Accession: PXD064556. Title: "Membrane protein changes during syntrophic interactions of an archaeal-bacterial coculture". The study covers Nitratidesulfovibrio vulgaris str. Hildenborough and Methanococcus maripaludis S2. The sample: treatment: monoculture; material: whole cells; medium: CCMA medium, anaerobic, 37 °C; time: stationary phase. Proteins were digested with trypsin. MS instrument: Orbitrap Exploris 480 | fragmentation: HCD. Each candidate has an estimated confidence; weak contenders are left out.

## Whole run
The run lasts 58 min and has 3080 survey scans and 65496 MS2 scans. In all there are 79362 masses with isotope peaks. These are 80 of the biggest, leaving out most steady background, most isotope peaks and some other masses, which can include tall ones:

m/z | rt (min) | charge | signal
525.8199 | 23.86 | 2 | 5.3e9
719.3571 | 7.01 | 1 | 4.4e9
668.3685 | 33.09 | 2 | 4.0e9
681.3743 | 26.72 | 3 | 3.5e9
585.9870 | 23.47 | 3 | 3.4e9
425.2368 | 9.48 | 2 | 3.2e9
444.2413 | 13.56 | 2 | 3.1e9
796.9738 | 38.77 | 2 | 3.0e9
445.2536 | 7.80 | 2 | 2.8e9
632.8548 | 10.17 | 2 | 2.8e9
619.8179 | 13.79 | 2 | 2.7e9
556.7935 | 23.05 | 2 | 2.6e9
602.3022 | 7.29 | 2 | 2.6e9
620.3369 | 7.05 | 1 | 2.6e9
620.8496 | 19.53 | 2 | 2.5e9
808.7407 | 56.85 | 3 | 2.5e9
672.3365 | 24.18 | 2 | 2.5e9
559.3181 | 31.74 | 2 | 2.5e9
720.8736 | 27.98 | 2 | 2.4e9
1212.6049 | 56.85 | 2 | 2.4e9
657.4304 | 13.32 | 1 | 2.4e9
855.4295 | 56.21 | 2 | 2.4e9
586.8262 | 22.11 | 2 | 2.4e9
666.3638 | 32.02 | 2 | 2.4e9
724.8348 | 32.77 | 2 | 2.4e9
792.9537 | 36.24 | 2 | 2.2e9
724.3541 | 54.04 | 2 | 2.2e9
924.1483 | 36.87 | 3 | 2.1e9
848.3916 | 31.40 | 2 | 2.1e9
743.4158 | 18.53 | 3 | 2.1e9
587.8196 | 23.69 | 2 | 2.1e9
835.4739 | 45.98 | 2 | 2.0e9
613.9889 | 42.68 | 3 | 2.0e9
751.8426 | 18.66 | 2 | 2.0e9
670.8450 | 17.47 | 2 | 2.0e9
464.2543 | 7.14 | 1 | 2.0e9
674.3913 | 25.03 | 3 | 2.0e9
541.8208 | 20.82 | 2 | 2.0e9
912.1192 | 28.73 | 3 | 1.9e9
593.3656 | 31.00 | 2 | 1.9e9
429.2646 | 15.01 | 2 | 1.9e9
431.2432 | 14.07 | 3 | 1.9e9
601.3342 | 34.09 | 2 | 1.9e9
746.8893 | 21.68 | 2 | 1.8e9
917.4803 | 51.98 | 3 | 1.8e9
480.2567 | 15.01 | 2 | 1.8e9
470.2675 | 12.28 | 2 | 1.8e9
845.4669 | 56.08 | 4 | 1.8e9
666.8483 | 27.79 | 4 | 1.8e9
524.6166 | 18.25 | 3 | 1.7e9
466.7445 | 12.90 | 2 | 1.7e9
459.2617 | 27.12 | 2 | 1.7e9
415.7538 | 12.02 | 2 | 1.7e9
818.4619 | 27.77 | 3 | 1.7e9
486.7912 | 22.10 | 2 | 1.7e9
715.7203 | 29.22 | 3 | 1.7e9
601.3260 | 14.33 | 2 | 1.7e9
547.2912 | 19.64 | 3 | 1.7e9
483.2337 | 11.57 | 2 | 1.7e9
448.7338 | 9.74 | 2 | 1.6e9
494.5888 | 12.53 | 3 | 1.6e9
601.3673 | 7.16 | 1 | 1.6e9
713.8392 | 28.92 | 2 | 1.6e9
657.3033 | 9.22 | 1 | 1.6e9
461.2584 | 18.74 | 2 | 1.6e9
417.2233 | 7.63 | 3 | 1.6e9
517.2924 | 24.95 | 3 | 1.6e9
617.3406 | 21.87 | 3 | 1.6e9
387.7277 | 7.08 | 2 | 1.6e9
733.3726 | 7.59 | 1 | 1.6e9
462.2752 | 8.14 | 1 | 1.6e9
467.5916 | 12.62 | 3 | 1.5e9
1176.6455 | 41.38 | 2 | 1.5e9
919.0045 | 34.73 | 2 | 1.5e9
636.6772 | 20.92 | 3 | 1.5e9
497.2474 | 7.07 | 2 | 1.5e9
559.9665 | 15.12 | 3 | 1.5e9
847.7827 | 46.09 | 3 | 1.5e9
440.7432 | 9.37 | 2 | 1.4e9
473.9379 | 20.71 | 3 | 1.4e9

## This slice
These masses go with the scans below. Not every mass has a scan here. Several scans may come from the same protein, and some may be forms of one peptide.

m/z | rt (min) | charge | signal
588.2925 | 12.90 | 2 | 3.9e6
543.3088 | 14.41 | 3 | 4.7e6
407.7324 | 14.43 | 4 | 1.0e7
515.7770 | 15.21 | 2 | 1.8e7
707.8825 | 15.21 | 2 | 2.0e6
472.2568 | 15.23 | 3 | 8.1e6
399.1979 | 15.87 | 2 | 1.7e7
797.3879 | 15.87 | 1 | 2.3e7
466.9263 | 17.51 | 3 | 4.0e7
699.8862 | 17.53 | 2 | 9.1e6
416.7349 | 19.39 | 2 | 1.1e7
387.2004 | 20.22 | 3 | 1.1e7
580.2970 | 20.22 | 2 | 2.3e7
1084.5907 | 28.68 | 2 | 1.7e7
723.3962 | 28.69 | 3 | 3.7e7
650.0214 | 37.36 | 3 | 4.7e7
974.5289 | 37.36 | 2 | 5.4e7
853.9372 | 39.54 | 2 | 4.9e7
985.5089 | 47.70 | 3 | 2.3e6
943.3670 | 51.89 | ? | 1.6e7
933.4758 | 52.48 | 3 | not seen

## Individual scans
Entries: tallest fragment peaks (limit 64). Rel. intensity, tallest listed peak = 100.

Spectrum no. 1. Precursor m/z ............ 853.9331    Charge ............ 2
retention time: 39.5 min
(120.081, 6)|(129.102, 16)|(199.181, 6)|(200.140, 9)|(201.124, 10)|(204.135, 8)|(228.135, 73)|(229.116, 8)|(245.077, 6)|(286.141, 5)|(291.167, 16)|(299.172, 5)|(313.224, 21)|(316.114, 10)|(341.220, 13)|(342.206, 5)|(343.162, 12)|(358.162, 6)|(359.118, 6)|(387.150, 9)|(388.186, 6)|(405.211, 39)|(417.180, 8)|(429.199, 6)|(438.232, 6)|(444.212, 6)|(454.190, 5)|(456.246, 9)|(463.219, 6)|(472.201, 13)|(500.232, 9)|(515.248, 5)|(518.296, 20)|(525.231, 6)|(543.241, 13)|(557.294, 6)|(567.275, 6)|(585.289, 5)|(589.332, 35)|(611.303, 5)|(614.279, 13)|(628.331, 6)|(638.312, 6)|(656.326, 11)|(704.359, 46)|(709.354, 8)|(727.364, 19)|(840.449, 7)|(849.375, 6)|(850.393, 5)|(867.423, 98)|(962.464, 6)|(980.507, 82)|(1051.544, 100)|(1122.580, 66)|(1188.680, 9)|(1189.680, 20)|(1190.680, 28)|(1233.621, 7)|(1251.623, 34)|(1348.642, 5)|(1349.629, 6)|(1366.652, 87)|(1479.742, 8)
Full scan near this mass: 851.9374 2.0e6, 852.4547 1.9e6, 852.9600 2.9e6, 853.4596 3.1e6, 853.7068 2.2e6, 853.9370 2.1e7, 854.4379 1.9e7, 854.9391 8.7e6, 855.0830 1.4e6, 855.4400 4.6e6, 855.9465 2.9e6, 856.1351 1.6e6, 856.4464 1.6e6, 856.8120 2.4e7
Peptide call: GGLIDEAALYDALNSGK
ID confidence: 0.99
Other contenders: none found
Explained peaks:
ion	m/z
y1-H2O+	129.102
a3+	200.140
y2+	204.135
b3+	228.135
int DE	245.077
y3+	291.167
int ALN	299.172
a4+	313.224
int DEA	316.114
b4+	341.220
int LID	342.206
int IDE	358.162
int DEAA	387.150
y4-NH3+	388.186
y4+	405.211
int IDEA	429.199
b5-H2O+	438.232
b5+	456.246
int ALYD	463.219
y5+	518.296
a6+	557.294
b6-H2O+	567.275
b6+	585.289
y6+	589.332
a7+	628.331
b7-H2O+	638.312
b7+	656.326
y7+	704.359
b8-H2O+	709.354
b8+	727.364
b9+	840.449
y8-NH3+	850.393
y8+	867.423
y9+	980.507
y10+	1051.544
y11+	1122.580
y12-H2O+	1233.621
y12+	1251.623
y13-H2O+	1348.642
y13-NH3+	1349.629
y13+	1366.652
y14+	1479.742

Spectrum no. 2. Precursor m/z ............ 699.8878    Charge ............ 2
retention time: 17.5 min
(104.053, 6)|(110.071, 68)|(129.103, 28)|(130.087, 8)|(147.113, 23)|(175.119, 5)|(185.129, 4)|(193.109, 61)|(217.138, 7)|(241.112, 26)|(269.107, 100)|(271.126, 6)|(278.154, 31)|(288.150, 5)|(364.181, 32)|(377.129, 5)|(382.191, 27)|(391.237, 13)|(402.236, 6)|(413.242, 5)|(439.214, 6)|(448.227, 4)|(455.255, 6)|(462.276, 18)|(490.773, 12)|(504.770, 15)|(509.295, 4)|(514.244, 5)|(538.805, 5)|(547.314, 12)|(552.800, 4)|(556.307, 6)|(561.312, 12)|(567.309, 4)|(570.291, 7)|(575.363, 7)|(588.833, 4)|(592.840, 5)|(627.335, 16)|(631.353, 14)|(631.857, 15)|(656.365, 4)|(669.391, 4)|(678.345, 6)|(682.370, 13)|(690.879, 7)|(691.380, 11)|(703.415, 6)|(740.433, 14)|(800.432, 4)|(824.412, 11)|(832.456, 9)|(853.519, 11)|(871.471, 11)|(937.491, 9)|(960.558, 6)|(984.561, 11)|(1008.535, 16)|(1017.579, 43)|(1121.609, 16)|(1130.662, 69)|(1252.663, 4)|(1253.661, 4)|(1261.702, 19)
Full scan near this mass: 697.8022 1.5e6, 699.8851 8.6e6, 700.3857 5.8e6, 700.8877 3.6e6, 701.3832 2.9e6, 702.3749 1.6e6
Peptide call: HMIGKEQIALMK
ID confidence: 0.99
Other contenders: none found
Explained peaks:
ion	m/z
Imm-M	104.053
Imm-H	110.071
y1-H2O+	129.103
y1-NH3+	130.087
y1+	147.113
int IA	185.129
a2+	241.112
b2+	269.107
y2+	278.154
b3-H2O+	364.181
b3+	382.191
y3+	391.237
b4+	439.214
y4+	462.276
b9++	504.770
y9++	509.295
b10-NH3++	552.800
b10++	561.312
b5+	567.309
y5+	575.363
y11++	631.353
y11++ isotope	631.857
b6-H2O+	678.345
p-H2O++	690.879
y6+	703.415
b7+	824.412
y7+	832.456
b8+	937.491
y8+	960.558
b9+	1008.535
y9+	1017.579
b10+	1121.609
y10+	1130.662
b11+	1252.663
b11+ isotope	1253.661
y11+	1261.702

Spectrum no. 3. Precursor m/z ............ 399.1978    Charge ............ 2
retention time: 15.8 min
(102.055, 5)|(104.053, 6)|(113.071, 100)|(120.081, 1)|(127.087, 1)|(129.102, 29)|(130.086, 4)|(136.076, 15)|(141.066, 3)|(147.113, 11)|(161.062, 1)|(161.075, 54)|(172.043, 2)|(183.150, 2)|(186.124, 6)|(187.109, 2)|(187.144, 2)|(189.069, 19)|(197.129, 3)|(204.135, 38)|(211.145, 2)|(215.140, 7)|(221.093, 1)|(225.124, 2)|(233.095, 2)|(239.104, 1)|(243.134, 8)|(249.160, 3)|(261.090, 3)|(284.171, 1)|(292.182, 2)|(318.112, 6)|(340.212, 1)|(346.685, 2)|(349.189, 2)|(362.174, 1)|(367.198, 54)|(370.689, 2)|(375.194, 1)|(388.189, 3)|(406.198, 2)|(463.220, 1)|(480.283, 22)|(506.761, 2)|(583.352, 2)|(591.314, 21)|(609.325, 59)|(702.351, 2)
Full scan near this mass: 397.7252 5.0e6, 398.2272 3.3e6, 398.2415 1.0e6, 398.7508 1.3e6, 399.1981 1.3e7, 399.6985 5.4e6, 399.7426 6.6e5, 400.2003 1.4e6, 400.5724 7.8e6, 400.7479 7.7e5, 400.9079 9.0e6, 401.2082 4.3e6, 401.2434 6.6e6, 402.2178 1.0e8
Peptide call: GMEIYGK
ID confidence: 0.99
Other contenders: none found
Explained peaks:
ion	m/z
Imm-E	102.055
Imm-M	104.053
y1-H2O+	129.102
y1-NH3+	130.086
Imm-Y	136.076
y1+	147.113
a2+	161.075
y2-H2O+	186.124
y2-NH3+	187.109
b2+	189.069
y2+	204.135
int EI-CO	215.140
int YG	221.093
int EI-H2O	225.124
int ME-CO	233.095
int EI	243.134
int ME	261.090
b3+	318.112
y3-H2O+	349.189
y6-NH3++	362.174
y3+	367.198
y6++	370.689
int EIY-H2O	388.189
int EIY	406.198
int EIYG	463.220
y4+	480.283
y5-H2O+	591.314
y5+	609.325

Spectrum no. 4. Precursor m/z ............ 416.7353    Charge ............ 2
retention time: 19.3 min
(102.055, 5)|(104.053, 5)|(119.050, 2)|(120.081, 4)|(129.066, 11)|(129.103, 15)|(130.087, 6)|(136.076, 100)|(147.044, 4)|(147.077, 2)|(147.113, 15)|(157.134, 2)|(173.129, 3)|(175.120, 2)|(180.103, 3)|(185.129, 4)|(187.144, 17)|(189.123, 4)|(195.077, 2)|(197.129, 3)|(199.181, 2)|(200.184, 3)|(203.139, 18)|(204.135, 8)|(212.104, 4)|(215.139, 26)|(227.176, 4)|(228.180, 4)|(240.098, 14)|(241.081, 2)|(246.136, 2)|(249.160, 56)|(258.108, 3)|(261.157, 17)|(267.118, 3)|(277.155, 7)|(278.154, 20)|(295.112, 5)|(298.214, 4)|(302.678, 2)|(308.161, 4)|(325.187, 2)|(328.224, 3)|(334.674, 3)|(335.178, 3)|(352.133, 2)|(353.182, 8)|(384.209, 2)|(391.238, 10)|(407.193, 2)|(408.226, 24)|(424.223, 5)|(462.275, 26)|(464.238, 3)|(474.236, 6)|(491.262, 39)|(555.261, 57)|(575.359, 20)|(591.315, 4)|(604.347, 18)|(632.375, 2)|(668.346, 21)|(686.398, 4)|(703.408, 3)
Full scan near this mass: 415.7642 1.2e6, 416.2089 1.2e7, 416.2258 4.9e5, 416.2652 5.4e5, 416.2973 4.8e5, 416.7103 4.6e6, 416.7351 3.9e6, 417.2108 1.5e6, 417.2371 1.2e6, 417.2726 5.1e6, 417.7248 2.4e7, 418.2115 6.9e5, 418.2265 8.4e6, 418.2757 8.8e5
Compared with scan 2, the neutral mass is about 566.30 Da lighter. Shared peaks include that scan's y1+, y2+, y3+, y4+ and y5+. Shifted by that mass: scan 2's b7+ to 258.108 (b2+ here).
Peptide call: EQIALMK
ID confidence: 0.99
Other contenders: none found
Explained peaks:
ion	m/z
a1+	102.055
Imm-M	104.053
y1-H2O+	129.103
y1-NH3+	130.087
y1+	147.113
b2-H2O+	240.098
b2-NH3+	241.081
b2+	258.108
y2+	278.154
int IAL	298.214
b3-H2O+	353.182
y3+	391.238
b4-H2O+	424.223
y4+	462.275
y5+	575.359
b6-H2O+	668.346
y6-NH3+	686.398

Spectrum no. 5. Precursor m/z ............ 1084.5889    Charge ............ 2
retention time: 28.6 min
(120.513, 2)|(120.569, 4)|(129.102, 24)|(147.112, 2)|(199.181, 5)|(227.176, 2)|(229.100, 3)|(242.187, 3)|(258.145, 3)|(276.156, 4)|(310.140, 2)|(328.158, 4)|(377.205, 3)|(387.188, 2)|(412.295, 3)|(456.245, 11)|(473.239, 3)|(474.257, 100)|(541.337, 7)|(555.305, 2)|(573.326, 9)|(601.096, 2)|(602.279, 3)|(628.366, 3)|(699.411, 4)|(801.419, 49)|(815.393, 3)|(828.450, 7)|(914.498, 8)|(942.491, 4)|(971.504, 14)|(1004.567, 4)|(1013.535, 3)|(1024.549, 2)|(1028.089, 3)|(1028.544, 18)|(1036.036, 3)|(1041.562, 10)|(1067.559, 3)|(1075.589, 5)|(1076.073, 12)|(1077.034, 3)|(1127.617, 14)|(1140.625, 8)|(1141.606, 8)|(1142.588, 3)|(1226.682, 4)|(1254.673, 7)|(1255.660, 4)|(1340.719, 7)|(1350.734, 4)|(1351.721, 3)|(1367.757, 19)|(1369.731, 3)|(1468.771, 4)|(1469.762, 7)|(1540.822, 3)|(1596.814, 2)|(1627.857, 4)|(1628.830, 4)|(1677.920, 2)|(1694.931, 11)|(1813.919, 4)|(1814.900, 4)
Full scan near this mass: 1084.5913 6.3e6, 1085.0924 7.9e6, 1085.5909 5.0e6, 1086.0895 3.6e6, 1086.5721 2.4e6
Peptide call: ILKGESAENVVNLPMVPTEK
ID confidence: 0.99
Other contenders: none found
Explained peaks:
ion	m/z
y1-H2O+	129.102
y1+	147.112
a2+	199.181
b2+	227.176
int PM	229.100
int LK	242.187
y2-H2O+	258.145
y2+	276.156
y3+	377.205
b4+	412.295
y4-H2O+	456.245
y4+	474.257
b5+	541.337
y5+	573.326
b6+	628.366
b7+	699.411
y7+	801.419
b8+	828.450
y8+	914.498
b9+	942.491
y18++	971.504
b10-NH3+	1024.549
y9+	1028.544
b10+	1041.562
p-H2O++	1075.589
p-NH3++	1076.073
y10+	1127.617
b11+	1140.625
y11+	1226.682
b12+	1254.673
y12+	1340.719
b13-NH3+	1350.734
b13+	1367.757
y13+	1469.762
y14+	1540.822
y15+	1627.857
b16+	1694.931
y17+	1813.919

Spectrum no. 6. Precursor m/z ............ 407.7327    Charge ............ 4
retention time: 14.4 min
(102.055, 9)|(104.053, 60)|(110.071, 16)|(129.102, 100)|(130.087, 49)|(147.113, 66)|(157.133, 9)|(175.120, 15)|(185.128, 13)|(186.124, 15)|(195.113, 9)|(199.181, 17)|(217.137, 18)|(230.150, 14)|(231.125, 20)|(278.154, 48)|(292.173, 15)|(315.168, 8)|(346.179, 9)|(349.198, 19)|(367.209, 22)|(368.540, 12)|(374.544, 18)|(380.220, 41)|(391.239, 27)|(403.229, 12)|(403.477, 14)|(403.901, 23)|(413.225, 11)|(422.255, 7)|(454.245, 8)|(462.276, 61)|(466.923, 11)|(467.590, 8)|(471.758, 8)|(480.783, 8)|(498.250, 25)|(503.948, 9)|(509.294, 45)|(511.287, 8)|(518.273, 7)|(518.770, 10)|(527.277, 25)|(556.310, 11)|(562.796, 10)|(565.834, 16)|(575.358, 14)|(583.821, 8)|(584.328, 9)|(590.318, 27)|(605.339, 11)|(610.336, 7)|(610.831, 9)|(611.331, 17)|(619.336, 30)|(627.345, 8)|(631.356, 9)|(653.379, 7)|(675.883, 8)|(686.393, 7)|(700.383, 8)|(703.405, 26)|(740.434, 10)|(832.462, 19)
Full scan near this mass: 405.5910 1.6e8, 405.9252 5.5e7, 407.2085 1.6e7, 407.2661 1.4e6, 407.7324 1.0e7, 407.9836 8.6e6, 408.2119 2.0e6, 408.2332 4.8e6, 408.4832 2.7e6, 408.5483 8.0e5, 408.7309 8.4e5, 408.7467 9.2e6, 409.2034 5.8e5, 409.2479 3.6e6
Relative to scan 2, the neutral mass is about 229.14 Da heavier. The peaks in common include scan 2's y1+, y2+, y3+, y4+, y5+, y7+, y9++ and y11++. Moved by the same mass, divided by the ion's charge: scan 2's b2+ to 498.250 (b4+ here), b3+ to 611.331 (b5+ here), b9++ to 619.336 (b11++ here), b10++ to 675.883 (b12++ here).
Peptide call: TKHMIGKEQIALMK
ID confidence: 0.99
Other contenders: none found
Explained peaks:
ion	m/z
Imm-E	102.055
Imm-M	104.053
Imm-H	110.071
y1-H2O+	129.102
y1-NH3+	130.087
y1+	147.113
int IA-CO	157.133
int IA	185.128
int GK	186.124
b2+	230.150
y2+	278.154
int GKE	315.168
b3-H2O+	349.198
b3+	367.209
y3+	391.239
p-H2O++++	403.229
p-NH3++++	403.477
b11+++	413.225
b8-H2O++	454.245
y4+	462.276
y12+++	466.923
y8++	480.783
b4+	498.250
y9++	509.294
b9-H2O++	518.273
b9-NH3++	518.770
b9++	527.277
y10++	565.834
y5+	575.358
b10++	583.821
b10++ isotope	584.328
b11-H2O++	610.336
b11-NH3++	610.831
b5+	611.331
b11++	619.336
y11++	631.356
b12++	675.883
y6-NH3+	686.393
y7+	832.462

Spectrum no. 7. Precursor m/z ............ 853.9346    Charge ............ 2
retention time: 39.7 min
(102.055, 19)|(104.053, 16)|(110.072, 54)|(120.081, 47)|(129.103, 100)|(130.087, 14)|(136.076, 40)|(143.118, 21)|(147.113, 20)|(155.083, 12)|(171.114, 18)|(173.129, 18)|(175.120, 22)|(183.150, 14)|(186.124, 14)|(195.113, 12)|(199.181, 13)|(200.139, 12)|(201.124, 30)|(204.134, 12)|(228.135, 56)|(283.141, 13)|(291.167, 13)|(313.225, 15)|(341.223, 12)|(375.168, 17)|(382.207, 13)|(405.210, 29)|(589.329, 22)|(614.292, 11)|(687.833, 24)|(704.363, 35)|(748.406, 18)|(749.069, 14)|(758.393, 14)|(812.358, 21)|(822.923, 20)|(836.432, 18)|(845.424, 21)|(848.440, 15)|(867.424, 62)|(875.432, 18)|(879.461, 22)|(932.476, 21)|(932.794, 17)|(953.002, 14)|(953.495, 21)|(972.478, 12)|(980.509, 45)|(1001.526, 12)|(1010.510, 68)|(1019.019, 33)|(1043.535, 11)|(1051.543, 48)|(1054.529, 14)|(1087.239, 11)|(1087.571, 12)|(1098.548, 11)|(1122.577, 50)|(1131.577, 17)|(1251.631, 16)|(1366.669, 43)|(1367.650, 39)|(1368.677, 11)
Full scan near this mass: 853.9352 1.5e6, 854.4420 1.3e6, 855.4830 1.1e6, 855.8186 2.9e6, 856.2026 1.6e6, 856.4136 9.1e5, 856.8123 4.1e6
The same precursor as scan 1 and at about the same time. The peaks in common include scan 1's y6+, y7+, y8+, y9+, y10+, y11+, y12+ and y13+.
Peptide call: GGLIDEAALYDALNSGK
ID confidence: 0.99
Other contenders: none found
Explained peaks:
ion	m/z
Imm-E	102.055
y1-H2O+	129.103
y1-NH3+	130.087
Imm-Y	136.076
y1+	147.113
y2-H2O+	186.124
a3+	200.139
y2+	204.134
b3+	228.135
y3+	291.167
a4+	313.225
b4+	341.223
y4+	405.210
y6+	589.329
y7+	704.363
p-NH3++	845.424
y8+	867.424
y9+	980.509
y10+	1051.543
y11+	1122.577
y12+	1251.631
y13+	1366.669

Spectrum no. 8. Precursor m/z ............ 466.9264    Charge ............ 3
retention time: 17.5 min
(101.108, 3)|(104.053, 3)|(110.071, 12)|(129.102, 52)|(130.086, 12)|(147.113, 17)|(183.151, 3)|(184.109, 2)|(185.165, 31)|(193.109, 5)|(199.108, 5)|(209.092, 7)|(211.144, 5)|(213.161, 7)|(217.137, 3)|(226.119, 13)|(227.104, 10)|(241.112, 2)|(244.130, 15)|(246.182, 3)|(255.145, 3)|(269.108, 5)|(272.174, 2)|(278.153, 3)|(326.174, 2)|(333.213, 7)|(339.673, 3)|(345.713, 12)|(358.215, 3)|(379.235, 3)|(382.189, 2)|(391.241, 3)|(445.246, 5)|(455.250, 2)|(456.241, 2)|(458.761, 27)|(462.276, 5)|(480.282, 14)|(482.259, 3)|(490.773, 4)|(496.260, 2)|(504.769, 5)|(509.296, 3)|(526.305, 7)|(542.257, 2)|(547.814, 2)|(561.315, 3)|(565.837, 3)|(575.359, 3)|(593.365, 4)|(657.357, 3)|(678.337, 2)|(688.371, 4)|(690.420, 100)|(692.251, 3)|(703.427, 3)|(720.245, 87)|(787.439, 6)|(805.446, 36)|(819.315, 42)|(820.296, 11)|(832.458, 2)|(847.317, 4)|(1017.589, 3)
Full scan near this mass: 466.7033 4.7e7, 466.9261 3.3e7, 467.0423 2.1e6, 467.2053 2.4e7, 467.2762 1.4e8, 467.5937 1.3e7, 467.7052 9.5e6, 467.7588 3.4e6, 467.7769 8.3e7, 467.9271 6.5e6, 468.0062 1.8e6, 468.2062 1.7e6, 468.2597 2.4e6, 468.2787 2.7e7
Same neutral mass as scan 2, at another charge and at about the same time. Recurring here: that scan's y2+, y3+, y4+, y5+, y6+, y7+, y9+ and y9++.
Peptide call: HMIGKEQIALMK
ID confidence: 0.99
Other contenders: none found
Explained peaks:
ion	m/z
Imm-K	101.108
Imm-M	104.053
Imm-H	110.071
y1-H2O+	129.102
y1-NH3+	130.086
y1+	147.113
a2+	241.112
b2+	269.108
y2+	278.153
b6-H2O++	339.673
b3+	382.189
y3+	391.241
y4-NH3+	445.246
y4+	462.276
b9-NH3++	496.260
b9++	504.769
y9++	509.296
b10++	561.315
y10++	565.837
y5+	575.359
b6-H2O+	678.337
y6+	703.427
y7+	832.458
y9+	1017.589
Probably mixed in: KDPIFSVK, 2+, precursor 467.28. Ions: b2+ 244.130, y2+ 246.182, y3+ 333.213, y4+ 480.282, y5+ 593.365, b6+ 688.371, y6+ 690.420, b7+ 787.439, y7+ 805.446

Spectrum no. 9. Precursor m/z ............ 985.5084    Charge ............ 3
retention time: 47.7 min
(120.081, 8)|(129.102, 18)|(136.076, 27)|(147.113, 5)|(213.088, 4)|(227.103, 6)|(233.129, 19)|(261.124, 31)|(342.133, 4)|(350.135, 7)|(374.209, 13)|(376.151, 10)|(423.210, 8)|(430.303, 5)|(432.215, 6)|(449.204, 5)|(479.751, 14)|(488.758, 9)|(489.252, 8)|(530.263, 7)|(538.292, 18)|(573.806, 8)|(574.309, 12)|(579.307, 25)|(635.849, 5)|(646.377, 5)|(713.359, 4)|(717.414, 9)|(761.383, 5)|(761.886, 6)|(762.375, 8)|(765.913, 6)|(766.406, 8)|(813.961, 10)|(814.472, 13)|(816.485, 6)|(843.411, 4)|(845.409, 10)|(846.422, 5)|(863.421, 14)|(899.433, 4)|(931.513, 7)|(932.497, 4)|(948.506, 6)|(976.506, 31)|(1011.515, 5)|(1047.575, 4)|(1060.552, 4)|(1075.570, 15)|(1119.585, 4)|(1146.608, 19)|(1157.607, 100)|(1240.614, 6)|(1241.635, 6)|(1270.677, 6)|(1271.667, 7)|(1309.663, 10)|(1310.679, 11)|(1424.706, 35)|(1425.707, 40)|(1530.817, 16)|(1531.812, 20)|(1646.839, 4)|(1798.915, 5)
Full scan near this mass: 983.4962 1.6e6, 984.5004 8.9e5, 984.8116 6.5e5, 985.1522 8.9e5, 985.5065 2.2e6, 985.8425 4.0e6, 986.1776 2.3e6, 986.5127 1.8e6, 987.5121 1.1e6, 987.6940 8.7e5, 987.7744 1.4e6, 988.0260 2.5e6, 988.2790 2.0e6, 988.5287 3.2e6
Peptide call: RAQAFGMTIVAYDPYIPEDVASELGIK
ID confidence: 0.99
Other contenders: none found
Explained peaks:
ion	m/z
Imm-F	120.081
y1-H2O+	129.102
Imm-Y	136.076
y1+	147.113
int DP	213.088
int PE	227.103
int PY-CO	233.129
int PY	261.124
int PED	342.133
int AYD	350.135
int PYI	374.209
int YDP	376.151
b8-H2O++	423.210
y4+	430.303
b8++	432.215
int VAYD	449.204
b9-H2O++	479.751
b9++	488.758
b10++	538.292
b11++	573.806
b5+	574.309
y11++	579.307
y12++	635.849
y6+	646.377
y7+	717.414
b14++	761.383
b14++ isotope	761.886
b7+	762.375
y14++	765.913
y8+	816.485
b8-H2O+	845.409
b8+	863.421
y9+	931.513
a9+	948.506
b9+	976.506
a10+	1047.575
y10+	1060.552
b10+	1075.570
b11+	1146.608
y11+	1157.607
y12+	1270.677
b12+	1309.663
b13+	1424.706
b13+ isotope	1425.707
y14+	1530.817
y14+ isotope	1531.812

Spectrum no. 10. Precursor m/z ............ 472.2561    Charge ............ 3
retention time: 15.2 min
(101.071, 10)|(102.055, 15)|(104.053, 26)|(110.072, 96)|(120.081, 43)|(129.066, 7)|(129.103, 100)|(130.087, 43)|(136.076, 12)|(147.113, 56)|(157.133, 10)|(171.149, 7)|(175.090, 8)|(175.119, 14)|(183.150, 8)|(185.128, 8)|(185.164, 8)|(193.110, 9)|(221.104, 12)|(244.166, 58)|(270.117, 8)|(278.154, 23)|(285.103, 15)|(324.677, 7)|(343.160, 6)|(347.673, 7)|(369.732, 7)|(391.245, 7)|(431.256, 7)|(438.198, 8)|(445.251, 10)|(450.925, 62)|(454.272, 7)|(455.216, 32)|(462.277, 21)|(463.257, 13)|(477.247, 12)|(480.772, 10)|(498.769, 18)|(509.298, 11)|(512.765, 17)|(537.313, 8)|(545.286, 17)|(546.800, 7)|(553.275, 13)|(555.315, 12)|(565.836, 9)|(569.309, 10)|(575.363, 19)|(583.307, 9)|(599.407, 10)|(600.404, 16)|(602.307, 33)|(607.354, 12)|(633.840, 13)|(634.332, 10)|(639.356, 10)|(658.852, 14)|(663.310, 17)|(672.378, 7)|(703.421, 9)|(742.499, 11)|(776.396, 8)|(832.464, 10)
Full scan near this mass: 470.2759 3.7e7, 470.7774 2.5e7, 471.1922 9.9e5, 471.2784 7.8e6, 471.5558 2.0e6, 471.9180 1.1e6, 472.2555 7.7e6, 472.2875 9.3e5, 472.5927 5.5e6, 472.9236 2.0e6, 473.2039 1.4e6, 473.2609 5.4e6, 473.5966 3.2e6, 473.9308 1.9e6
Compared with scan 2, this peptide measures about 15.99 Da heavier. Shared peaks include that scan's y1+, y2+, y4+, y5+, y6+, y7+ and y9++. Moved by the same mass, divided by the ion's charge: scan 2's b5+ to 583.307, b9++ to 512.765, b10++ to 569.309, y11++ to 639.356.
Peptide call: HM(ox)IGKEQIALMK
ID confidence: 0.99
Other contenders: none found
Explained peaks:
ion	m/z
Imm-Q	101.071
Imm-E	102.055
Imm-M	104.053
Imm-H	110.072
y1-H2O+	129.103
y1-NH3+	130.087
y1+	147.113
b2-CH4SO+	221.104
y2+	278.154
b2+	285.103
b6-H2O++	347.673
y4-NH3+	445.251
p-CH4SO+++	450.925
y4+	462.277
b8++	477.247
y9++	509.298
b9++	512.765
y10++	565.836
b10++	569.309
y5+	575.363
b5+	583.307
y11-CH4SO++	607.354
y11++	639.356
y6+	703.421
y7+	832.464

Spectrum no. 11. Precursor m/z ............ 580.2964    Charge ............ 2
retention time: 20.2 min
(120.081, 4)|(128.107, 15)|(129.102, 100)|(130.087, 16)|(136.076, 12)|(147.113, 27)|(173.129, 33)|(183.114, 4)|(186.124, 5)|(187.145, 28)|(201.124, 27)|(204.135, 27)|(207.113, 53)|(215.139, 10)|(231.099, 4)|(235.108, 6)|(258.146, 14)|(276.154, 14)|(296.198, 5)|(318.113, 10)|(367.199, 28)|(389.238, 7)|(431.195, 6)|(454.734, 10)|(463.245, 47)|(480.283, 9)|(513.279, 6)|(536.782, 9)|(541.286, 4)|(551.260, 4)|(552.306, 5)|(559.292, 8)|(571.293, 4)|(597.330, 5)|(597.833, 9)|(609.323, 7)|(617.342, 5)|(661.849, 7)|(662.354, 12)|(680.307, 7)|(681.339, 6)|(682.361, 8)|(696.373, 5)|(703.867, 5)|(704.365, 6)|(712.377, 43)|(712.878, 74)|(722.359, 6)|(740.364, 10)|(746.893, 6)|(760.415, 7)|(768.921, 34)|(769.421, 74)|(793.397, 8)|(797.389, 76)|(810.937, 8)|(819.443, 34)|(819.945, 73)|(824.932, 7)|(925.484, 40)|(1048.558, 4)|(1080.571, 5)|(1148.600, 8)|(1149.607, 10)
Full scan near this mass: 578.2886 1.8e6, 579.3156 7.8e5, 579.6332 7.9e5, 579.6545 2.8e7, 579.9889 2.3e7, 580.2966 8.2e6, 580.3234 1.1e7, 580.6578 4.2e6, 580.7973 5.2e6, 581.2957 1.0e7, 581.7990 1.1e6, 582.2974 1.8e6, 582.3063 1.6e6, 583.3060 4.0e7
Against scan 3, this peptide measures about 362.20 Da heavier. Shared peaks include that scan's y1+, y2+, y3+, y4+ and y5+. Moved by the same mass: that scan's b3+ to 680.307 (b6+ here).
Peptide call: SFKGMEIYGK
ID confidence: 0.99
Other contenders: none found
Explained peaks:
ion	m/z
Imm-F	120.081
y1-H2O+	129.102
y1-NH3+	130.087
Imm-Y	136.076
y1+	147.113
y2-H2O+	186.124
y2+	204.135
a2+	207.113
b2+	235.108
int GME	318.113
y3+	367.199
int GMEI	431.195
y8-NH3++	454.734
y8++	463.245
y4+	480.283
y9++	536.782
p-H2O++	571.293
y5+	609.323
b6+	680.307
y6-H2O+	722.359
y6+	740.364
b7+	793.397
y7+	797.389
y8+	925.484

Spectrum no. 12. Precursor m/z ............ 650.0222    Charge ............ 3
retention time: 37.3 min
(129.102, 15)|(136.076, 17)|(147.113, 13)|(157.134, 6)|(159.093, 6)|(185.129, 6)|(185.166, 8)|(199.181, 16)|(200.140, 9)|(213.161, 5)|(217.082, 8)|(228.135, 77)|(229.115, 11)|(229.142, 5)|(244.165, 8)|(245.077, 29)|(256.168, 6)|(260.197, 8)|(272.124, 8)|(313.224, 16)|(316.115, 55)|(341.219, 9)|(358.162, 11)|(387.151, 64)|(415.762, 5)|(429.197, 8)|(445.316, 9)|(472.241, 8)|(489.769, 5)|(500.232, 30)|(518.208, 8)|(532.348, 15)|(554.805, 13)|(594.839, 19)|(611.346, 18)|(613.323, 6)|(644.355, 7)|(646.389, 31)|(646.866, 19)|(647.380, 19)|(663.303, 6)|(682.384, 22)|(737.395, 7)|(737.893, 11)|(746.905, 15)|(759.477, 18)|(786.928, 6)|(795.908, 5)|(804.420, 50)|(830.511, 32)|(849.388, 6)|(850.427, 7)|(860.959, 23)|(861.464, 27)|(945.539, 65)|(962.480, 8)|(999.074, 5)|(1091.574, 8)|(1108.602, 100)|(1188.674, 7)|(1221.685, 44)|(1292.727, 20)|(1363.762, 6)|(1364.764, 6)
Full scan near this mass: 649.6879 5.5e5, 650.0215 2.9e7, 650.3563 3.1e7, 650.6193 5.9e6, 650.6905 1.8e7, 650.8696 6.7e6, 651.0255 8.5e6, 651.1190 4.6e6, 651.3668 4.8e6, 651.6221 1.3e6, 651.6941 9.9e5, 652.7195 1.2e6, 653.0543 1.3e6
Against scan 7, the neutral mass is about 241.19 Da heavier. Shared peaks include that scan's b3+, b4+ and y1+. Shifted by that mass: scan 7's y2+ to 445.316 (y4+ here), y3+ to 532.348 (y5+ here), y4+ to 646.389 (y6+ here), y6+ to 830.511 (y8+ here), y7+ to 945.539 (y9+ here).
Peptide call: GGLIDEAALYDALNSGKIK
ID confidence: 0.99
Other contenders: none found
Explained peaks:
ion	m/z
y1-H2O+	129.102
Imm-Y	136.076
y1+	147.113
int AL-CO	157.134
int AL	185.129
a3+	200.140
int DE-CO	217.082
b3+	228.135
int DE	245.077
int AAL	256.168
y2+	260.197
int EAA	272.124
a4+	313.224
int DEA	316.115
b4+	341.219
int IDE	358.162
int DEAA	387.151
y8++	415.762
int IDEA	429.197
y4+	445.316
y5+	532.348
y10++	554.805
y11++	611.346
y6+	646.389
y12++	646.866
y13++	682.384
y14++	746.905
y7+	759.477
y15-NH3++	795.908
y15++	804.420
y8+	830.511
y16++	860.959
y16++ isotope	861.464
y9+	945.539
y10-NH3+	1091.574
y10+	1108.602
y11+	1221.685
y12+	1292.727
y13+	1363.762
y13+ isotope	1364.764

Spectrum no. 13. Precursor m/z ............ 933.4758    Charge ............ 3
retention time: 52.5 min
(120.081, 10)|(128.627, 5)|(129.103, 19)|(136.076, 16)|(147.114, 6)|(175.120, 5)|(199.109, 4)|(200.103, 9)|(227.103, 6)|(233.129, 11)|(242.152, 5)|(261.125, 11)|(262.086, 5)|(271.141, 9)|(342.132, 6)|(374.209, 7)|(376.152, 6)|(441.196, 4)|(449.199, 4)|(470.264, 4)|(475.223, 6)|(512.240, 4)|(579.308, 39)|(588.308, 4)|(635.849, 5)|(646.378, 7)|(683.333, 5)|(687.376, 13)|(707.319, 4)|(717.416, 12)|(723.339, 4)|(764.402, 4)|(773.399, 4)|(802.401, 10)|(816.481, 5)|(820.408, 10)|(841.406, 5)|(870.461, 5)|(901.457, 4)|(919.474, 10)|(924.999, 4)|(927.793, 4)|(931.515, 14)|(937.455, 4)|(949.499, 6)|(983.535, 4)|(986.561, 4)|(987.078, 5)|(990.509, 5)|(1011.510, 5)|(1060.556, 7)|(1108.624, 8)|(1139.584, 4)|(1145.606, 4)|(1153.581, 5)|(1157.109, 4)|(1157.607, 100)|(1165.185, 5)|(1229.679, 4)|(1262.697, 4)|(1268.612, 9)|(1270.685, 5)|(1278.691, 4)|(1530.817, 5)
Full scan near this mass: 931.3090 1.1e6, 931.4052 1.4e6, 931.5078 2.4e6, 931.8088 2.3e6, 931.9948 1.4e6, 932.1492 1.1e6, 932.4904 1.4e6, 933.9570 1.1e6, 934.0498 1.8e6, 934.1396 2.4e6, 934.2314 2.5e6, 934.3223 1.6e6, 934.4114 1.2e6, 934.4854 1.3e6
Against scan 9, this peptide measures about 156.10 Da lighter. The peaks in common include that scan's y8+, y9+, y10+, y11+, y11++, y12+, y12++ and y14+. Shifted by that mass: scan 9's b8+ to 707.319 (b7+ here), b9+ to 820.408 (b8+ here), b10+ to 919.474 (b9+ here), b11+ to 990.509 (b10+ here), b12+ to 1153.581 (b11+ here).
Peptide call: AQAFGMTIVAYDPYIPEDVASELGIK
ID confidence: 0.99
Other contenders: none found
Explained peaks:
ion	m/z
Imm-F	120.081
y1-H2O+	129.103
Imm-Y	136.076
y1+	147.114
int PE-CO	199.109
b2+	200.103
int PE	227.103
int PY-CO	233.129
int PY	261.125
b3+	271.141
int PED	342.132
int PYI	374.209
int YDP	376.152
int PEDVA	512.240
y11++	579.308
y12++	635.849
y6+	646.378
b7+	707.319
y7+	717.416
b8-H2O+	802.401
y8+	816.481
b8+	820.408
b9-H2O+	901.457
b9+	919.474
p-NH3+++	927.793
y9+	931.515
b10+	990.509
y10+	1060.556
y11-H2O+	1139.584
b11+	1153.581
y11+	1157.607
b12+	1268.612
y12+	1270.685
y14+	1530.817

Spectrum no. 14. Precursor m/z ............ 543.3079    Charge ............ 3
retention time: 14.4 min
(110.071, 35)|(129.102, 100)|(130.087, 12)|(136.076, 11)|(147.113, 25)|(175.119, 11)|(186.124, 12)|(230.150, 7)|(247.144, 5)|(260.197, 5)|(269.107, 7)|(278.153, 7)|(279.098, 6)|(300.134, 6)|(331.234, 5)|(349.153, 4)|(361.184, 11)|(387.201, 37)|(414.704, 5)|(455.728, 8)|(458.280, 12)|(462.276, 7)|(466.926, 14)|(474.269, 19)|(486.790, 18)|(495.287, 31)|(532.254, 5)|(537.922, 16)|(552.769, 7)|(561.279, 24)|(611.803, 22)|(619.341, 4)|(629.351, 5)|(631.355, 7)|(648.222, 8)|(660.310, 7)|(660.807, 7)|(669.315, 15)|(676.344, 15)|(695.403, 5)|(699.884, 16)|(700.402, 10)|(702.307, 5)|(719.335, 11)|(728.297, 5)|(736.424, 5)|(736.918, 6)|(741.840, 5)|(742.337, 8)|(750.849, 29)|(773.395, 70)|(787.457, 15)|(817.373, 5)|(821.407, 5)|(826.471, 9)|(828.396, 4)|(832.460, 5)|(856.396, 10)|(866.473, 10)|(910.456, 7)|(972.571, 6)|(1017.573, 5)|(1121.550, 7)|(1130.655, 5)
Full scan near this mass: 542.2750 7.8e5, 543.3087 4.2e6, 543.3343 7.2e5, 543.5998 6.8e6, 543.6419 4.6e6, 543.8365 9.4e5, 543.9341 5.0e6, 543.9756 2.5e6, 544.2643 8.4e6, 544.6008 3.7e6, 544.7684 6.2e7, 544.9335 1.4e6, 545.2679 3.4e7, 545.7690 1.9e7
The same neutral mass as scan 6, at another charge and at about the same time. Shared peaks include scan 6's b2+, b11++, y1+, y2+, y4+, y7+, y11++ and y12+++.
Peptide call: TKHMIGKEQIALMK
ID confidence: 0.99
Other contenders: none found
Explained peaks:
ion	m/z
Imm-H	110.071
y1-H2O+	129.102
y1-NH3+	130.087
y1+	147.113
b2+	230.150
y2+	278.153
y4+	462.276
y12+++	466.926
b11++	619.341
y11++	631.355
y12++	699.884
y7+	832.460
y9+	1017.573
y10+	1130.655

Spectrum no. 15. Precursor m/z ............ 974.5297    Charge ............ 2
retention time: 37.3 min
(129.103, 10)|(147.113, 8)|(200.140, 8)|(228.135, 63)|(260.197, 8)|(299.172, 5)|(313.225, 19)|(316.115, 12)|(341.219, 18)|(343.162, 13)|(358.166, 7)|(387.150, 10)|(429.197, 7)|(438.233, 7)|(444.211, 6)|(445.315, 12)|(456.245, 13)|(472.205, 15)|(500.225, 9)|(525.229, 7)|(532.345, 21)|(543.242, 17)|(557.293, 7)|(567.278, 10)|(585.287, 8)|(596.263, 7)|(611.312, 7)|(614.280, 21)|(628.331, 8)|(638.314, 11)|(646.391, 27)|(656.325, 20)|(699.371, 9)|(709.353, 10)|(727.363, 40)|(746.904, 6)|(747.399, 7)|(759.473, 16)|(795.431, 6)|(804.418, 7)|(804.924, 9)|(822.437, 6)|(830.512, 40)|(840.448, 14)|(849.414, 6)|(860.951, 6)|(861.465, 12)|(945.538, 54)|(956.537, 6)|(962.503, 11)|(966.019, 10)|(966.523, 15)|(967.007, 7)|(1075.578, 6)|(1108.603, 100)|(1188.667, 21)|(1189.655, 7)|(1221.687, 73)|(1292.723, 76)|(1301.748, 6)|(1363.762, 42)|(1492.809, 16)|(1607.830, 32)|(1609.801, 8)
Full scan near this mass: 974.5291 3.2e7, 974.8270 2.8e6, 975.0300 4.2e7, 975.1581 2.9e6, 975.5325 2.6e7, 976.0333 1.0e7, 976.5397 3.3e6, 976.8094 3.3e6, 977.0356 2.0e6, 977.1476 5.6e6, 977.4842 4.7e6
The same neutral mass as scan 12, at another charge and at about the same time. The peaks in common include scan 12's y8+, y9+, y10+, y11+, y12+, y13+, y14++ and y15++.
Peptide call: GGLIDEAALYDALNSGKIK
ID confidence: 0.99
Other contenders: none found
Explained peaks:
ion	m/z
y1-H2O+	129.103
y1+	147.113
a3+	200.140
b3+	228.135
y2+	260.197
int ALN	299.172
a4+	313.225
int DEA	316.115
b4+	341.219
int DEAA	387.150
int IDEA	429.197
b5-H2O+	438.233
y4+	445.315
b5+	456.245
y5+	532.345
a6+	557.293
b6-H2O+	567.278
b6+	585.287
a7+	628.331
b7-H2O+	638.314
y6+	646.391
b7+	656.325
a8+	699.371
b8-H2O+	709.353
b8+	727.363
y14++	746.904
y14++ isotope	747.399
y7+	759.473
y15++	804.418
y15++ isotope	804.924
b9-H2O+	822.437
y8+	830.512
b9+	840.448
y9+	945.538
p-NH3++	966.019
p-NH3++ isotope	966.523
y10+	1108.603
y11+	1221.687
y12+	1292.723
y13+	1363.762
y14+	1492.809
y15+	1607.830

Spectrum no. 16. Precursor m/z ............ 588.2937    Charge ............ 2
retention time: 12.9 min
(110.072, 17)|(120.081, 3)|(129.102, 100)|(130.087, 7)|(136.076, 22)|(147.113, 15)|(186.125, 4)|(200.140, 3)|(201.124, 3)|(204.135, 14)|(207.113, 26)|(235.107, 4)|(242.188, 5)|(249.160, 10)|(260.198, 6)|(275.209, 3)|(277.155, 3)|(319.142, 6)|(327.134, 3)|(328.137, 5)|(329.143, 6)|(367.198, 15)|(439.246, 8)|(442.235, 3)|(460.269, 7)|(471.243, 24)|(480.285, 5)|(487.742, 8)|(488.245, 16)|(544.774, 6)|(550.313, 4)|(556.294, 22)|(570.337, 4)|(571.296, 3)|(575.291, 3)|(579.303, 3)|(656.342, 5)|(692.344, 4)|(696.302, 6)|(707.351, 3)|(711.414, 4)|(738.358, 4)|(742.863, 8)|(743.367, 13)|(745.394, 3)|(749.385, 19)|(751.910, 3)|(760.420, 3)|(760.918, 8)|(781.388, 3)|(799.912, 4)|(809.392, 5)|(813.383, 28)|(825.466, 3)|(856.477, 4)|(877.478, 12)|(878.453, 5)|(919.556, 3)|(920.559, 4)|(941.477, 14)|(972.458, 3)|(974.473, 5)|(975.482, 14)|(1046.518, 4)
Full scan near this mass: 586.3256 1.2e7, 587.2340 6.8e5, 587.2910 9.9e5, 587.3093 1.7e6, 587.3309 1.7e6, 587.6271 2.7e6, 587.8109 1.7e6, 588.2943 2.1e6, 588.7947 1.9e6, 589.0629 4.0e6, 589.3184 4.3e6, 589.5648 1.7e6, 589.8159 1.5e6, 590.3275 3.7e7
Against scan 11, the neutral mass is about 15.99 Da heavier. The peaks in common include scan 11's b2+, y1+, y2+, y3+ and y4+. Moved by the same mass, divided by the ion's charge: that scan's b6+ to 696.302, b7+ to 809.392, y7+ to 813.383, y8+ to 941.477, y8++ to 471.243.
Peptide call: SFKGM(ox)EIYGK
ID confidence: 0.99
Other contenders: none found
Explained peaks:
ion	m/z
Imm-F	120.081
y1-H2O+	129.102
y1-NH3+	130.087
Imm-Y	136.076
y1+	147.113
y2-H2O+	186.125
y2+	204.135
a2+	207.113
b2+	235.107
y3+	367.198
y8-CH4SO++	439.246
y8++	471.243
y4+	480.285
y9++	544.774
p-CH4SO++	556.294
b6+	696.302
y6-H2O+	738.358
b7-CH4SO+	745.394
y7-CH4SO+	749.385
a7+	781.388
b7+	809.392
y7+	813.383
y8-CH4SO+	877.478
y8+	941.477
b8+	972.458

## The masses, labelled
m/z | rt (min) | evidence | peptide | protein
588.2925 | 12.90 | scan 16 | SFKGM(ox)EIYGK | serA
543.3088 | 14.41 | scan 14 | TKHMIGKEQIALMK | serA
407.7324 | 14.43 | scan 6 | TKHMIGKEQIALMK | serA
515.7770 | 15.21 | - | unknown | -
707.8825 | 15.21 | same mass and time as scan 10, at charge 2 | HM(ox)IGKEQIALMK | serA
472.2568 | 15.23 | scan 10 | HM(ox)IGKEQIALMK | serA
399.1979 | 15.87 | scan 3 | GMEIYGK | serA
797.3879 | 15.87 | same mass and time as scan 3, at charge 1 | GMEIYGK | serA
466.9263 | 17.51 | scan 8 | HMIGKEQIALMK | serA
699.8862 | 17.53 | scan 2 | HMIGKEQIALMK | serA
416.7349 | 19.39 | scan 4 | EQIALMK | serA
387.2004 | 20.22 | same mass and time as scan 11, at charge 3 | SFKGMEIYGK | serA
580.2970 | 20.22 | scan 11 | SFKGMEIYGK | serA
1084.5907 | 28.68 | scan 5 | ILKGESAENVVNLPMVPTEK | serA
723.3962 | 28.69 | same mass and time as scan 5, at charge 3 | ILKGESAENVVNLPMVPTEK | serA
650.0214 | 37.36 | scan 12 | GGLIDEAALYDALNSGKIK | serA
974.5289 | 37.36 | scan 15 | GGLIDEAALYDALNSGKIK | serA
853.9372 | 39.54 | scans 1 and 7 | GGLIDEAALYDALNSGK | serA
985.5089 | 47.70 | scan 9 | RAQAFGMTIVAYDPYIPEDVASELGIK | serA
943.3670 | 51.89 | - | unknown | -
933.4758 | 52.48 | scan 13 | AQAFGMTIVAYDPYIPEDVASELGIK | serA

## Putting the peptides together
- Scans 1, 2, 3, 4, 5, 6, 7, 8, 9, 10, 11, 12, 13, 14, 15 and 16: 10 peptides of D-3-phosphoglycerate dehydrogenase (serA, Q6LWW6). These scans cover residues 131-140, 157-183, 207-220, 231-249 and 300-319 of its 523 residues.